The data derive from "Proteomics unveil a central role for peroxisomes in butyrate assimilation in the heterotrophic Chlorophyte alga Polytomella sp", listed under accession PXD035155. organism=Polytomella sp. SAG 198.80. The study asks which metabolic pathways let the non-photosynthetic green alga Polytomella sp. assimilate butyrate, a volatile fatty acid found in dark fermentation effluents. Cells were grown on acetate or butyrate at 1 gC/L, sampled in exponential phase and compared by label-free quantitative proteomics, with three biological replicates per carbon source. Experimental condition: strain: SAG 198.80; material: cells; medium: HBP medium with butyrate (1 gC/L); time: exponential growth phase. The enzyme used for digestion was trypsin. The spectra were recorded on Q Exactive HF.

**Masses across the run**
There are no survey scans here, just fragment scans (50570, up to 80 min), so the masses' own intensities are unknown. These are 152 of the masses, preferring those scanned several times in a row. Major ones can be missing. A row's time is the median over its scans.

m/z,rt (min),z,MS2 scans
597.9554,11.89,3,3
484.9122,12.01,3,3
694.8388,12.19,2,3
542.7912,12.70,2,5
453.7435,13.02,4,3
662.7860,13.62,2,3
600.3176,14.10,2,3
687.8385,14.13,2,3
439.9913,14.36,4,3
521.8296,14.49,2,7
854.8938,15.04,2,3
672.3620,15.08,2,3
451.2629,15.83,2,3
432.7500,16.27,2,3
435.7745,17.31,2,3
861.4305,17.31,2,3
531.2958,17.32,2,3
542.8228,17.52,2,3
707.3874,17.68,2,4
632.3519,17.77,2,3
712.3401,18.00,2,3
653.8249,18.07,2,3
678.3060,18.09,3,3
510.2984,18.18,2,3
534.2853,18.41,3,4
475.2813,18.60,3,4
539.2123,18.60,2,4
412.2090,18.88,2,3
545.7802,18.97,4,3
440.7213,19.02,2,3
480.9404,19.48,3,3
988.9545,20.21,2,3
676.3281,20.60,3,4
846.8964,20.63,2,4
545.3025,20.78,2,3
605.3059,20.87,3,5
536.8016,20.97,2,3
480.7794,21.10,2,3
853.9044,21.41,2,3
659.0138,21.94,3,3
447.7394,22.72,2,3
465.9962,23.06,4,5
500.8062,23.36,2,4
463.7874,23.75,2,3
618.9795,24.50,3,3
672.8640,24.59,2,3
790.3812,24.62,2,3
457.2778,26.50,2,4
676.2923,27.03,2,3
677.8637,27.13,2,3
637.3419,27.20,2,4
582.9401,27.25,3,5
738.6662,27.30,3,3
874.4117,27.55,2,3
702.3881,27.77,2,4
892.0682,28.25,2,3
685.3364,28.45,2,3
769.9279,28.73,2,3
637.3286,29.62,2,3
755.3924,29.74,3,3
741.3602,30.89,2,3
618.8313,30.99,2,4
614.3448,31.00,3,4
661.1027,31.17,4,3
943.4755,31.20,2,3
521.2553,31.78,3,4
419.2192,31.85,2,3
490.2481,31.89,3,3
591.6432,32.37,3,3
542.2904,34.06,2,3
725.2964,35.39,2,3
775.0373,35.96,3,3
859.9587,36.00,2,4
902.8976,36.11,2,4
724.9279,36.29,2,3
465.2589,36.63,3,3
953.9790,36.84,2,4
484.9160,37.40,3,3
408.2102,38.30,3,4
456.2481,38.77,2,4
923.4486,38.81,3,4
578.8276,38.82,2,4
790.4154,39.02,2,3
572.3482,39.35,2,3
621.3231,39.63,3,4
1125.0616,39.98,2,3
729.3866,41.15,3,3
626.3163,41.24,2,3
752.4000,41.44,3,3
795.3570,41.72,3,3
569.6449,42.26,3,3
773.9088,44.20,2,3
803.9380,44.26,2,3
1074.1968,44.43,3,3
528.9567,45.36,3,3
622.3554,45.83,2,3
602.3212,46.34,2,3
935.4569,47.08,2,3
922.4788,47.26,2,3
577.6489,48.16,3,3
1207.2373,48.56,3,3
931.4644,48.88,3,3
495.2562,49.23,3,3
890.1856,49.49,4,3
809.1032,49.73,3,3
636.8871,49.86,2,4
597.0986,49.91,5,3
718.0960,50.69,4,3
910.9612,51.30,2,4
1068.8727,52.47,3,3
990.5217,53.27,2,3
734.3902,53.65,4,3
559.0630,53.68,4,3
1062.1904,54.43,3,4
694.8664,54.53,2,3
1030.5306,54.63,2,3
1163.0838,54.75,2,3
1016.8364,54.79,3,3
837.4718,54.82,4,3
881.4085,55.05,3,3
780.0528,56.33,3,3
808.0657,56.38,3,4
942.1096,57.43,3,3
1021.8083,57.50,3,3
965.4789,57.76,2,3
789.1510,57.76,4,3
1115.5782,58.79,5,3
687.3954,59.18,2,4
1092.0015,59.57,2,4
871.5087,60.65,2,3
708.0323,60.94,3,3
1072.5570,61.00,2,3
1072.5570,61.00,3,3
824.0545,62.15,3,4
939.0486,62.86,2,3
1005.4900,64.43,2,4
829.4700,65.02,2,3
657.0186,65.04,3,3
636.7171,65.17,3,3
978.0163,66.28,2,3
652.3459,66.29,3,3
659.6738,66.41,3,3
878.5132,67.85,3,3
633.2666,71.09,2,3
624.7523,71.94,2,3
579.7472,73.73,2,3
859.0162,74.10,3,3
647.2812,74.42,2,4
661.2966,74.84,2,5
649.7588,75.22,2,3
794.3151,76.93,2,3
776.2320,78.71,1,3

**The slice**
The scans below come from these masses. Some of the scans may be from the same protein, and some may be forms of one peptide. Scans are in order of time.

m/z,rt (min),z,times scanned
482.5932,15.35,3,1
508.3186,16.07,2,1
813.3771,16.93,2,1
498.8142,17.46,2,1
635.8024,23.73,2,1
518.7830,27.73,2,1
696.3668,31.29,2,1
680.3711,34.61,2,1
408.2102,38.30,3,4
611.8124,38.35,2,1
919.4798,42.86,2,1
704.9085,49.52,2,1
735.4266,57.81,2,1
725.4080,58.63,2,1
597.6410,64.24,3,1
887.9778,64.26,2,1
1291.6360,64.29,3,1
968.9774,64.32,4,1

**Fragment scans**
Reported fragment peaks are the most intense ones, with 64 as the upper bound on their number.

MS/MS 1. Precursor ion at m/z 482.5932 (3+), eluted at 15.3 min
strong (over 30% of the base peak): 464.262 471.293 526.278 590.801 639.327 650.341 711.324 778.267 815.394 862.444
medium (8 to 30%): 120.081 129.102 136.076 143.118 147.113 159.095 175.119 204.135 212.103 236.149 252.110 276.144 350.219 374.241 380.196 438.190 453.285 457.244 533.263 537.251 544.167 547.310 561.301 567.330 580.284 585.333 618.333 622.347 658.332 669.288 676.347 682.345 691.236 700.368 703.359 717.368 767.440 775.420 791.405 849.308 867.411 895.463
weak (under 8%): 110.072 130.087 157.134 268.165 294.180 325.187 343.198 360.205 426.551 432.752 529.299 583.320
Ions assigned:
m/z 110.072: imm. H
m/z 129.102: y1-18
m/z 130.087: y1-17
m/z 147.113: y1
m/z 204.135: y2
m/z 236.149: y5^2
m/z 268.165: internal PGL
m/z 325.187: internal PGLG
m/z 350.219: b3
m/z 374.241: y4
m/z 438.190: internal HNW
m/z 464.262: b4
m/z 471.293: y5
m/z 585.333: y6
m/z 622.347: a5
m/z 650.341: b5
m/z 658.332: y12-17^2
m/z 682.345: y7-17
Peptide call: IVHNWPNNPGLGK
Probability correct: 99%
Other candidates: -
From: Uncharacterized protein (PPAR00522_LOCUS17178, A0A7S0VKD5, Polytomella parva)

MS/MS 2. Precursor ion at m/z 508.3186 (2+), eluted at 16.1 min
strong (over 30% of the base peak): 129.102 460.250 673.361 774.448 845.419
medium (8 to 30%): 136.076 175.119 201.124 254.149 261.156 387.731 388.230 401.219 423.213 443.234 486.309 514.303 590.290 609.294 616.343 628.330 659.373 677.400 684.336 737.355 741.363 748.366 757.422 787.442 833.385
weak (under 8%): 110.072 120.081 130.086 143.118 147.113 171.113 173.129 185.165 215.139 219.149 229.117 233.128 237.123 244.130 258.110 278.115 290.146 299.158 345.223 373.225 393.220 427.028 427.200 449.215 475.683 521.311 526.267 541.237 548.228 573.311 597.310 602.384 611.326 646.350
Ions assigned:
m/z 120.081: imm. F
m/z 129.102: y1-18
m/z 130.086: y1-17
m/z 147.113: y1
m/z 244.130: y2-17
m/z 254.149: internal PGV
m/z 261.156: y2
m/z 387.731: y7^2
m/z 401.219: internal PGVF
m/z 514.303: internal PGVFL
m/z 521.311: y4
m/z 677.400: y6
m/z 757.422: y7-17
m/z 774.448: y7
Peptide call: LKPGVFLNK
Probability correct: 98%
Other candidates: -
From: Uncharacterized protein (PPAR00522_LOCUS17178, A0A7S0VKD5, Polytomella parva)

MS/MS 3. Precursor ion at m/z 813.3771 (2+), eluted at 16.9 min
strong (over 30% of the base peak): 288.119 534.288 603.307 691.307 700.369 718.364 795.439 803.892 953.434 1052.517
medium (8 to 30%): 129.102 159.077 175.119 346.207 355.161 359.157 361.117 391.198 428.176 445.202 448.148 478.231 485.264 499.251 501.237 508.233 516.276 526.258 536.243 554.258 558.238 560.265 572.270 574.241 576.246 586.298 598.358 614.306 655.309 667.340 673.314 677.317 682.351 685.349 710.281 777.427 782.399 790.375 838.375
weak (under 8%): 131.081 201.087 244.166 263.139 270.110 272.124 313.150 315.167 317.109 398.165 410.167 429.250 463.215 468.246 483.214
Ions assigned:
m/z 131.081: a2
m/z 159.077: b2
m/z 244.166: y2
m/z 270.110: b3-18
m/z 272.124: internal AEA
m/z 288.119: b3
m/z 315.167: internal SQV
m/z 317.109: internal NDS
m/z 359.157: b4
m/z 361.117: internal MND
m/z 391.198: internal QVY
m/z 428.176: b5-18
m/z 445.202: internal NDSK
m/z 448.148: internal MNDS
m/z 478.231: internal SQVY
m/z 560.265: y5
m/z 574.241: b6
m/z 655.309: b7-18
m/z 673.314: b7
m/z 691.307: y6
m/z 790.375: y7
m/z 953.434: y8
m/z 1052.517: y9
Peptide call: SAEASQVYVMNDSKP
Probability correct: 99%
Other candidates: -
From: Acid phosphatase (PPAR00522_LOCUS17890, A0A7S0YSF7, Polytomella parva)

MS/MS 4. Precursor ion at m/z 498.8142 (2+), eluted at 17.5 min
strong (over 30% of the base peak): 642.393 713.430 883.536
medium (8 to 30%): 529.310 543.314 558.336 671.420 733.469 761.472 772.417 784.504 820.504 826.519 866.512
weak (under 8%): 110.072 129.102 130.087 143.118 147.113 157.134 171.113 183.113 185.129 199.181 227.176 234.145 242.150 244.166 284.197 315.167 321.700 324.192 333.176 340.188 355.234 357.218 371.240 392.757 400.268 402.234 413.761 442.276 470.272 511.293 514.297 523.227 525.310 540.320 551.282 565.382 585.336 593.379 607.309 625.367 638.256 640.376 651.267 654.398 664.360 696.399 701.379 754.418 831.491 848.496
Ions assigned:
m/z 129.102: y1-18
m/z 130.087: y1-17
m/z 143.118: a2
m/z 147.113: y1
m/z 157.134: internal LA-28
m/z 171.113: b2
m/z 185.129: internal LA
m/z 242.150: internal GLA
m/z 244.166: y2
m/z 284.197: b3
m/z 321.700: y5^2
m/z 355.234: b4
m/z 357.218: y6^2
m/z 400.268: y3
m/z 413.761: y7^2
m/z 442.276: y8^2
m/z 470.272: internal AIER
m/z 511.293: y4-18
m/z 529.310: y4
m/z 625.367: y5-17
m/z 642.393: y5
m/z 696.399: y6-17
m/z 713.430: y6
m/z 826.519: y7
m/z 866.512: y8-17
m/z 883.536: y8
Peptide call: LGLAIERPK
Probability correct: 99%
Other candidates: -
From: Citrate synthase (PPAR00522_LOCUS15355, A0A6U0X887, Polytomella parva)

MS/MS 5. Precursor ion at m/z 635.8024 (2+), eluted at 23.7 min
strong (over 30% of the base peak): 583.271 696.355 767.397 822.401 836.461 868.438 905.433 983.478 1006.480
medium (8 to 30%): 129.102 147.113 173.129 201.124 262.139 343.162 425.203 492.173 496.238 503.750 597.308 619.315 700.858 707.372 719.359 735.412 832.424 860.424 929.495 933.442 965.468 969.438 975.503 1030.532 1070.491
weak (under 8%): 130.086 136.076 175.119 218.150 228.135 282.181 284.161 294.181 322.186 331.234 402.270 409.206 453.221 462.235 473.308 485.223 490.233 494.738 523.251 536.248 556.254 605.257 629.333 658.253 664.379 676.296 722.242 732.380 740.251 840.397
Ions assigned:
m/z 129.102: y1-18
m/z 130.086: y1-17
m/z 147.113: y1
m/z 173.129: a2
m/z 201.124: b2
m/z 218.150: y2
m/z 284.161: b3-18
m/z 331.234: y3
m/z 402.270: y4
m/z 453.221: y9-64^2
m/z 473.308: y5
m/z 485.223: y9^2
m/z 619.315: y6-17
m/z 707.372: y7
m/z 822.401: y8
m/z 969.438: y9
m/z 1070.491: y10
Peptide call: SLTM(ox)DAM(diox)AALAK
Probability correct: 90%
Other candidates: -
From: Citrate synthase (PPAR00522_LOCUS15355, A0A6U0X887, Polytomella parva)

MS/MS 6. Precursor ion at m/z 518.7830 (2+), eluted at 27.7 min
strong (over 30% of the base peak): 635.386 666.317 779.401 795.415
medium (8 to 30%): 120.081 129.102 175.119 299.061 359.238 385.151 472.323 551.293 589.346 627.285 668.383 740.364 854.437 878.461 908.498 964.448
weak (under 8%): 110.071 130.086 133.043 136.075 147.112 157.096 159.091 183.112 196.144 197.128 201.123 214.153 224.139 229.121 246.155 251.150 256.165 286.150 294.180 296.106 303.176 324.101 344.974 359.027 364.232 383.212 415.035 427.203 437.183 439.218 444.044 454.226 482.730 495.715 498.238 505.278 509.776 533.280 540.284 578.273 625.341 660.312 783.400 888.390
Ions assigned:
m/z 120.081: imm. F
m/z 129.102: a2
m/z 157.096: b2
m/z 175.119: y1
m/z 256.165: b3
m/z 286.150: y2-17
m/z 303.176: y2
m/z 533.280: y4-18
m/z 551.293: y4
m/z 666.317: y5
m/z 779.401: y6
m/z 878.461: y7
Peptide call: GVVLDFTQR isolated at M+2
Probability correct: 90%
Other candidates: -
From: dolichyl-phosphate beta-glucosyltransferase (PPAR00522_LOCUS11621, A0A7S0YGR4, Polytomella parva)

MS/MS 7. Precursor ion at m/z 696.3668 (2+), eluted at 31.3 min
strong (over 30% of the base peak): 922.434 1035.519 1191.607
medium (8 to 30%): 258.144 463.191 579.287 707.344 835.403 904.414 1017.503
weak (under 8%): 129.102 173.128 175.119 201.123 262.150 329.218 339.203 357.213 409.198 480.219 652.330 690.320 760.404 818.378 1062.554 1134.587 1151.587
Ions assigned:
m/z 173.128: a2
m/z 175.119: y1
m/z 201.123: b2
m/z 258.144: b3
m/z 262.150: y2
m/z 329.218: a4
m/z 339.203: b4-18
m/z 357.213: b4
m/z 409.198: y6-18^2
m/z 463.191: y3-17
m/z 480.219: y3
m/z 579.287: y4
m/z 690.320: y5-17
m/z 707.344: y5
m/z 818.378: y6-17
m/z 835.403: y6
m/z 922.434: y7
m/z 1017.503: y8-18
m/z 1035.519: y8
m/z 1134.587: y9
m/z 1191.607: y10
Peptide call: SLGVLSQQVW(diox)SR
Probability correct: 90%
Other candidates: -
From: Citrate synthase (PPAR00522_LOCUS15355, A0A6U0X887, Polytomella parva)

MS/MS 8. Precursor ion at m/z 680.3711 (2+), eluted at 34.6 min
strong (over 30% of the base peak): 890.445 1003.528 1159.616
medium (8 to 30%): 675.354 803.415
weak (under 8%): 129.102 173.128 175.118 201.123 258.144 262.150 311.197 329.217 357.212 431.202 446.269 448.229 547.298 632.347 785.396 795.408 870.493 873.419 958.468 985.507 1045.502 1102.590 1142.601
Against scan 7, this peptide measures about 31.99 Da lighter. Shared peaks include that scan's b2, b3, b4, y1 and y2. Shifted by that mass: that scan's y3 to 448.229, y4 to 547.298, y5 to 675.354, y6 to 803.415, y7 to 890.445.
Ions assigned:
m/z 173.128: a2
m/z 175.118: y1
m/z 201.123: b2
m/z 258.144: b3
m/z 262.150: y2
m/z 329.217: a4
m/z 357.212: b4
m/z 431.202: y3-17
m/z 448.229: y3
m/z 547.298: y4
m/z 675.354: y5
m/z 785.396: y6-18
m/z 803.415: y6
m/z 873.419: y7-17
m/z 890.445: y7
m/z 1003.528: y8
m/z 1102.590: y9
m/z 1142.601: y10-17
m/z 1159.616: y10
Peptide call: SLGVLSQQVWSR
Probability correct: 99%
Other candidates: -
From: Citrate synthase (PPAR00522_LOCUS15355, A0A6U0X887, Polytomella parva)

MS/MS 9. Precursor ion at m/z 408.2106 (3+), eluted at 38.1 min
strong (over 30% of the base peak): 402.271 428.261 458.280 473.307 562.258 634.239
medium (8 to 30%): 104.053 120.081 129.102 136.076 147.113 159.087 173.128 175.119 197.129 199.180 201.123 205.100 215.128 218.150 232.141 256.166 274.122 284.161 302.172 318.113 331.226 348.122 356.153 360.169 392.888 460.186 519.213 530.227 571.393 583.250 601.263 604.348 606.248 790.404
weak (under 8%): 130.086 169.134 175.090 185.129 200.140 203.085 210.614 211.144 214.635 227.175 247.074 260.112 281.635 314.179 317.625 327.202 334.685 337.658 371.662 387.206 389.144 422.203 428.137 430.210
Against scan 5, the neutral mass is about 47.98 Da lighter. Shared peaks include scan 5's b2, y1, y2, y4 and y5.
Ions assigned:
m/z 104.053: imm. M
m/z 129.102: y1-18
m/z 130.086: y1-17
m/z 147.113: y1
m/z 173.128: a2
m/z 200.140: y2-18
m/z 201.123: b2
m/z 218.150: y2
m/z 256.166: internal AAL
m/z 274.122: internal AMA
m/z 284.161: b3-18
m/z 302.172: b3
m/z 318.113: internal MDA
m/z 327.202: internal AALA
m/z 348.122: internal TMD
m/z 387.206: internal MAAL
m/z 402.271: y4
m/z 473.307: y5
m/z 530.227: b5-18
m/z 601.263: b6-18
m/z 604.348: y6
m/z 790.404: y8
Peptide call: SLTMDAMAALAK
Probability correct: 99%
Other candidates: -
From: Citrate synthase (PPAR00522_LOCUS15355, A0A6U0X887, Polytomella parva)

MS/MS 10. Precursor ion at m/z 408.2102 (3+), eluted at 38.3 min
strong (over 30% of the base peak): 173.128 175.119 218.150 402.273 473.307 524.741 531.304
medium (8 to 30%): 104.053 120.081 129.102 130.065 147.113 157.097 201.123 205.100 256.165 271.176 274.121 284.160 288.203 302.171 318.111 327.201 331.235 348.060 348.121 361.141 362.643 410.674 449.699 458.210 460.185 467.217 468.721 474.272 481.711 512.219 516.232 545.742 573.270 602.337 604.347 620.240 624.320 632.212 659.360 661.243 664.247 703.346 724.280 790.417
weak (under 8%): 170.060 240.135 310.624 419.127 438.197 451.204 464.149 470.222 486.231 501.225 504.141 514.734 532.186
The same precursor as scan 9 and at about the same time. Recurring here: scan 9's b2, b3, y1, y2, y4, y5, y6 and y8.
Ions assigned:
m/z 104.053: imm. M
m/z 129.102: y1-18
m/z 147.113: y1
m/z 173.128: a2
m/z 201.123: b2
m/z 218.150: y2
m/z 256.165: internal AAL
m/z 274.121: internal AMA
m/z 284.160: b3-18
m/z 302.171: b3
m/z 318.111: internal MDA
m/z 327.201: internal AALA
m/z 331.235: y3
m/z 348.121: internal TMD
m/z 402.273: y4
m/z 473.307: y5
m/z 604.347: y6
m/z 790.417: y8
Peptide call: SLTMDAMAALAK
Probability correct: 99%
Other candidates: -
From: Citrate synthase (PPAR00522_LOCUS15355, A0A6U0X887, Polytomella parva)

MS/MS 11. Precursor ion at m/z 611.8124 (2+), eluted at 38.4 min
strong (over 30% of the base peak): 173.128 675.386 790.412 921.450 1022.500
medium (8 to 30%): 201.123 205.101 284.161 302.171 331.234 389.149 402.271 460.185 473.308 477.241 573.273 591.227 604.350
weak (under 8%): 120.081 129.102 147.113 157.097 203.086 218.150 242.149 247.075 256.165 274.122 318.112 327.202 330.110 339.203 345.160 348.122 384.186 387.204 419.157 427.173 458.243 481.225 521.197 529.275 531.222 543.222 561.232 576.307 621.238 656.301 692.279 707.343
Same neutral mass as scan 9, at another charge and at about the same time. Shared peaks include scan 9's b2, b3, y1, y2, y4, y5, y6 and y8.
Ions assigned:
m/z 129.102: y1-18
m/z 147.113: y1
m/z 173.128: a2
m/z 201.123: b2
m/z 203.086: internal AM
m/z 218.150: y2
m/z 247.075: internal MD
m/z 256.165: internal AAL
m/z 274.122: internal AMA
m/z 284.161: b3-18
m/z 302.171: b3
m/z 318.112: internal MDA
m/z 327.202: internal AALA
m/z 330.110: internal TMD-18
m/z 331.234: y3
m/z 345.160: internal AMAA
m/z 348.122: internal TMD
m/z 387.204: internal MAAL
m/z 389.149: internal DAMA
m/z 402.271: y4
m/z 419.157: internal TMDA
m/z 473.308: y5
m/z 604.350: y6
m/z 675.386: y7
m/z 790.412: y8
m/z 921.450: y9
m/z 1022.500: y10
Peptide call: SLTMDAMAALAK
Probability correct: 99%
Other candidates: -
From: Citrate synthase (PPAR00522_LOCUS15355, A0A6U0X887, Polytomella parva)

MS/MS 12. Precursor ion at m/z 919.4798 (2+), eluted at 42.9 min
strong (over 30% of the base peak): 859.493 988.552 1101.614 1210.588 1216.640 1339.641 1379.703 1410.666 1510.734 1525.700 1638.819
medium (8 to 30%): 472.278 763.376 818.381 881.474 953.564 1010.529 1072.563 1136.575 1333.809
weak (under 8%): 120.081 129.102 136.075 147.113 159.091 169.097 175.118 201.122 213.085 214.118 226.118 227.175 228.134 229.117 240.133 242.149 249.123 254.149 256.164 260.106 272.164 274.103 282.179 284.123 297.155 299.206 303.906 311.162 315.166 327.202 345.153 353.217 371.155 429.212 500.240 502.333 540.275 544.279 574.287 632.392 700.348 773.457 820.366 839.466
Ions assigned:
m/z 136.075: imm. Y
m/z 175.118: y1
m/z 201.122: internal VT
m/z 214.118: internal NV
m/z 227.175: internal LI
m/z 228.134: internal VGA
m/z 229.117: internal DL
m/z 256.164: b3
m/z 260.106: internal GAM
m/z 274.103: internal ESG
m/z 297.155: internal NVT-18
m/z 299.206: a4
m/z 315.166: internal NVT
m/z 327.202: b4
m/z 502.333: y4
m/z 859.493: y8
m/z 988.552: y9
m/z 1101.614: y10
m/z 1216.640: y11
m/z 1379.703: y12
m/z 1510.734: y13
m/z 1638.819: y15
Peptide call: VVGAMYDLESGNVTLIR isolated at M+1
Probability correct: 99%
Other candidates: -
From: Carbonic anhydrase (PPAR00522_LOCUS15150, A0A7S0VDS3, Polytomella parva)

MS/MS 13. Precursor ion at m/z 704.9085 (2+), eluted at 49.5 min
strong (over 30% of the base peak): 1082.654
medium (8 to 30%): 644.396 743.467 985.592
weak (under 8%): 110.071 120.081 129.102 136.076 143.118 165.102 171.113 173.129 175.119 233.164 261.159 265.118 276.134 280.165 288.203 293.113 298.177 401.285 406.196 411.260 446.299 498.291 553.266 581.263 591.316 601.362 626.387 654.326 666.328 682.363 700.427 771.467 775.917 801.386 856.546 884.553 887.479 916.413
Ions assigned:
m/z 120.081: imm. F
m/z 129.102: y1-18
m/z 136.076: imm. Y
m/z 233.164: a2
m/z 261.159: b2
m/z 280.165: internal VPT-18
m/z 298.177: internal VPT
m/z 406.196: internal LYE
m/z 411.260: internal IVPT
m/z 446.299: y4
m/z 498.291: internal PTVLS
m/z 553.266: b4
m/z 626.387: y6-18
m/z 644.396: y6
m/z 743.467: y7
m/z 856.546: y8
m/z 985.592: y9
Peptide call: FLYEIVPTVLSK
Probability correct: 99%
Other candidates: -
From: Citrate synthase (PPAR00522_LOCUS15355, A0A6U0X887, Polytomella parva)

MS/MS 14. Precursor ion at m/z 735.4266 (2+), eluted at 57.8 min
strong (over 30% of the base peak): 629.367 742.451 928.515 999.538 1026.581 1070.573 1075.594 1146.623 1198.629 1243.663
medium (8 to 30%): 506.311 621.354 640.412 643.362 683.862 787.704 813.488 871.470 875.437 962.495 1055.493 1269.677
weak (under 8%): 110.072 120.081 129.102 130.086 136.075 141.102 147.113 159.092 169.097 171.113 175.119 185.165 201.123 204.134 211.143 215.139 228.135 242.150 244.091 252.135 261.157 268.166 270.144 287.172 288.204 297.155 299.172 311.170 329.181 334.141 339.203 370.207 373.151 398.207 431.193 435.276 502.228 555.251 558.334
Ions assigned:
m/z 120.081: imm. F
m/z 141.102: internal PA-28
m/z 169.097: internal PA
m/z 175.119: y1
m/z 211.143: internal IP
m/z 288.204: y2
m/z 431.193: internal PAFD
m/z 502.228: internal PAFDA
m/z 558.334: y5
m/z 629.367: y6
m/z 742.451: y7
m/z 813.488: y8
m/z 928.515: y9
m/z 1075.594: y10
m/z 1146.623: y11
m/z 1243.663: y12
Peptide call: LIPAFDALAQAALR
Probability correct: 99%
Other candidates: -
From: Importin N-terminal domain-containing protein (PPAR00522_LOCUS22171, A0A7S0YTI6, Polytomella parva)

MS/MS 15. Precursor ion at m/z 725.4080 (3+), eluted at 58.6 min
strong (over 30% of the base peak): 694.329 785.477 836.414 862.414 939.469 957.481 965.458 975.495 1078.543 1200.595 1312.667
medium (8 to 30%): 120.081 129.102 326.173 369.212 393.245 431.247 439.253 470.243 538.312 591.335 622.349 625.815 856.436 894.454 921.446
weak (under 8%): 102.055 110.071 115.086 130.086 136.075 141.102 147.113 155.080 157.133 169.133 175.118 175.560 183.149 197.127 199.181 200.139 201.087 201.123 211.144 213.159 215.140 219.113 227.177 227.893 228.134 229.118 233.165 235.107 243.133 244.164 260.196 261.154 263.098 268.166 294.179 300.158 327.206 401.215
Ions assigned: -
Peptide call: no confident match

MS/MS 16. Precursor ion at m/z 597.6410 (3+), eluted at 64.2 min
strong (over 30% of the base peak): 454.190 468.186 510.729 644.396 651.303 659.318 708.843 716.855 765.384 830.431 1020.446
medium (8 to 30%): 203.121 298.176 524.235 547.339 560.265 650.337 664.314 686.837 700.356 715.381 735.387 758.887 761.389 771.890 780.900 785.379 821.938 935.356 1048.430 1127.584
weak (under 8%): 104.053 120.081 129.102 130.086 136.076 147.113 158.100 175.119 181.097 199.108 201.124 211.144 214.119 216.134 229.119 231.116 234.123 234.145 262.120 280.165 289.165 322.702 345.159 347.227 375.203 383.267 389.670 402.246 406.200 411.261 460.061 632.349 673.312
Ions assigned:
m/z 104.053: imm. M
m/z 120.081: imm. F
m/z 129.102: y1-18
m/z 130.086: y1-17
m/z 136.076: imm. Y
m/z 147.113: y1
m/z 203.121: a2
m/z 216.134: y2-18
m/z 231.116: b2
m/z 234.145: y2
m/z 280.165: internal VPT-18
m/z 298.176: internal VPT
m/z 322.702: y6^2
m/z 345.159: b3
m/z 347.227: y3
m/z 375.203: internal NFL
m/z 411.261: internal IVPT
m/z 547.339: y5
m/z 644.396: y6
m/z 650.337: y11^2
m/z 715.381: y12-17^2
m/z 771.890: y13-18^2
m/z 780.900: y13^2
m/z 821.938: y14-17^2
m/z 830.431: y14^2
m/z 935.356: b7
m/z 1020.446: a8
m/z 1048.430: b8
Peptide call: MVNFLYEIVPTVLSK with a calcium ion in place of two protons (+37.947 Da); the site is not settled
Probability correct: 90%
Other candidates: -
From: Citrate synthase (PPAR00522_LOCUS15355, A0A6U0X887, Polytomella parva)

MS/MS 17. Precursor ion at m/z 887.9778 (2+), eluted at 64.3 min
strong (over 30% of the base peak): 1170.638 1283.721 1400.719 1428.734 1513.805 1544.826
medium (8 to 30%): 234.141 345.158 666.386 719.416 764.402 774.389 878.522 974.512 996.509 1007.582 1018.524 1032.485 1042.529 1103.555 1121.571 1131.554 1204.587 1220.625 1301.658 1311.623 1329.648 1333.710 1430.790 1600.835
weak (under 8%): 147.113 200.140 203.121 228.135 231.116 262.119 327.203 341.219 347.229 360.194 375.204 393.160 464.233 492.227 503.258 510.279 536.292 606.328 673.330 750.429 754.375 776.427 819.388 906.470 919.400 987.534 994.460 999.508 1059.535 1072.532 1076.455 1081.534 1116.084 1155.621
Relative to scan 16, this peptide measures about 15.96 Da lighter. The peaks in common include that scan's b2, b3, y1 and y3. Shifted by that mass: scan 16's b7 to 919.400, b8 to 1032.485.
Ions assigned:
m/z 147.113: y1
m/z 203.121: a2
m/z 231.116: b2
m/z 262.119: internal NF
m/z 345.158: b3
m/z 347.229: y3
m/z 375.204: internal NFL
m/z 464.233: a4
m/z 492.227: b4
m/z 764.402: y13-17^2
m/z 919.400: b7
m/z 1007.582: y9
m/z 1032.485: b8
m/z 1103.555: a9
m/z 1131.554: b9
m/z 1170.638: y10
m/z 1283.721: y11
m/z 1301.658: a11
m/z 1329.648: b11
m/z 1430.790: y12
m/z 1544.826: y13
Peptide call: MVNFLYEIVPTVLSK with a sodium ion in place of a proton (+21.982 Da) (unlocalised)
Probability correct: 90%
Other candidates: -
From: Citrate synthase (PPAR00522_LOCUS15355, A0A6U0X887, Polytomella parva)

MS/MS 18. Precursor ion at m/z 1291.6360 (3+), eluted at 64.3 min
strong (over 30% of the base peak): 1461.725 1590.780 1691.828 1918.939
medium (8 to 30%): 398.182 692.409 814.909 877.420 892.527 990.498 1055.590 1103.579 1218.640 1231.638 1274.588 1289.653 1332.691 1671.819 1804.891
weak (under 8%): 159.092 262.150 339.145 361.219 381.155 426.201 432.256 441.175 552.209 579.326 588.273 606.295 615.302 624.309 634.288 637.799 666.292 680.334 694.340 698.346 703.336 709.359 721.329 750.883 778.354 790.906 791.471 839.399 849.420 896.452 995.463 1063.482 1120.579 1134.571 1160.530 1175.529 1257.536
Ions assigned:
m/z 159.092: imm. W
m/z 262.150: y2
m/z 361.219: y3
m/z 381.155: b3-17
m/z 398.182: b3
m/z 426.201: internal PNVD
m/z 432.256: y4
m/z 441.175: internal YYN
m/z 579.326: y5
m/z 588.273: b11^2
m/z 637.799: b12^2
m/z 692.409: y6
m/z 694.340: b13^2
m/z 750.883: b14^2
m/z 791.471: y7
m/z 814.909: b15^2
m/z 892.527: y8
m/z 896.452: b16^2
m/z 1055.590: y9
m/z 1175.529: b11
m/z 1218.640: y10
m/z 1274.588: b12
m/z 1332.691: y11
m/z 1461.725: y12
m/z 1590.780: y13
m/z 1691.828: y14
m/z 1804.891: y15
m/z 1918.939: y16
Peptide call: NPWPNVDAHSGVLLQYYNITEENYYTVLFAVSR
Probability correct: 99%
Other candidates: -
From: Citrate synthase (PPAR00522_LOCUS15355, A0A6U0X887, Polytomella parva)

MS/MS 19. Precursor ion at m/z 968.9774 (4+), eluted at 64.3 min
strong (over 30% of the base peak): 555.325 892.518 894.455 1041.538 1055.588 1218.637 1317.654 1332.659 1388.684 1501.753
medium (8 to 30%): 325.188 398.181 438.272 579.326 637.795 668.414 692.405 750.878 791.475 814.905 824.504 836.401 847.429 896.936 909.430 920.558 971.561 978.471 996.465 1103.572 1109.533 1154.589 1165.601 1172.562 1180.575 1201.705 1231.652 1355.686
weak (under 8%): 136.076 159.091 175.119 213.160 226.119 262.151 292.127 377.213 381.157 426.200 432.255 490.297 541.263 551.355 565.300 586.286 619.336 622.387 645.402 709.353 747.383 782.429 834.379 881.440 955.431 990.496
Same neutral mass as scan 18, at another charge and at about the same time. The peaks in common include that scan's y2, y4, y5, y6, y7, y8, y9 and y10.
Ions assigned:
m/z 136.076: imm. Y
m/z 159.091: imm. W
m/z 175.119: y1
m/z 262.151: y2
m/z 381.157: b3-17
m/z 398.181: b3
m/z 426.200: internal PNVD
m/z 432.255: y4
m/z 579.326: y5
m/z 637.795: b12^2
m/z 692.405: y6
m/z 750.878: b14^2
m/z 791.475: y7
m/z 814.905: b15^2
m/z 892.518: y8
m/z 894.455: y15-17^2
m/z 1055.588: y9
m/z 1218.637: y10
Peptide call: NPWPNVDAHSGVLLQYYNITEENYYTVLFAVSR
Probability correct: 90%
Other candidates: -
From: Citrate synthase (PPAR00522_LOCUS15355, A0A6U0X887, Polytomella parva)

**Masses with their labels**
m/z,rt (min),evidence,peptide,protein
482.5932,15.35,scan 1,IVHNWPNNPGLGK,Uncharacterized protein (A0A7S0VKD5)
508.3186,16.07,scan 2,LKPGVFLNK,Uncharacterized protein (A0A7S0VKD5)
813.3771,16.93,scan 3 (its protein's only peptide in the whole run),SAEASQVYVMNDSKP,Acid phosphatase (A0A7S0YSF7) (rests on one peptide)
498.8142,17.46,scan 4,LGLAIERPK,Citrate synthase (A0A6U0X887)
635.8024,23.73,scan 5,SLTM(ox)DAM(diox)AALAK,Citrate synthase (A0A6U0X887)
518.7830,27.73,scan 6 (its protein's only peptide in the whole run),GVVLDFTQR isolated at M+2,dolichyl-phosphate beta-glucosyltransferase (A0A7S0YGR4) (rests on one peptide)
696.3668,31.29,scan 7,SLGVLSQQVW(diox)SR,Citrate synthase (A0A6U0X887)
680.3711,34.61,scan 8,SLGVLSQQVWSR,Citrate synthase (A0A6U0X887)
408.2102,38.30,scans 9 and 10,SLTMDAMAALAK,Citrate synthase (A0A6U0X887)
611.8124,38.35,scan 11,SLTMDAMAALAK,Citrate synthase (A0A6U0X887)
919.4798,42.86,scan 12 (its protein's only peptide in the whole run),VVGAMYDLESGNVTLIR isolated at M+1,Carbonic anhydrase (A0A7S0VDS3) (rests on one peptide)
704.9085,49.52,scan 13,FLYEIVPTVLSK,Citrate synthase (A0A6U0X887)
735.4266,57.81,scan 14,LIPAFDALAQAALR,Importin N-terminal domain-containing protein (A0A7S0YTI6)
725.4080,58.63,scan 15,not assigned,-
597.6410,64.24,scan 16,MVNFLYEIVPTVLSK with a calcium ion in place of two protons (+37.947 Da); the site is not settled,Citrate synthase (A0A6U0X887)
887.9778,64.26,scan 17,MVNFLYEIVPTVLSK with a sodium ion in place of a proton (+21.982 Da) (unlocalised),Citrate synthase (A0A6U0X887)
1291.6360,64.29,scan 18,NPWPNVDAHSGVLLQYYNITEENYYTVLFAVSR,Citrate synthase (A0A6U0X887)
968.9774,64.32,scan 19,NPWPNVDAHSGVLLQYYNITEENYYTVLFAVSR,Citrate synthase (A0A6U0X887)

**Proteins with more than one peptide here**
- Scans 1 and 2: 2 peptides of Uncharacterized protein (PPAR00522_LOCUS17178, A0A7S0VKD5, Polytomella parva). These scans cover residues 42-50 and 56-68 of its 164 residues.
- Scans 4, 5, 7, 8, 9, 10, 11, 13, 16, 17, 18 and 19: 6 peptides of Citrate synthase (PPAR00522_LOCUS15355, A0A6U0X887, Polytomella parva). These scans cover residues 377-391, 397-441 and 443-463 of its 463 residues.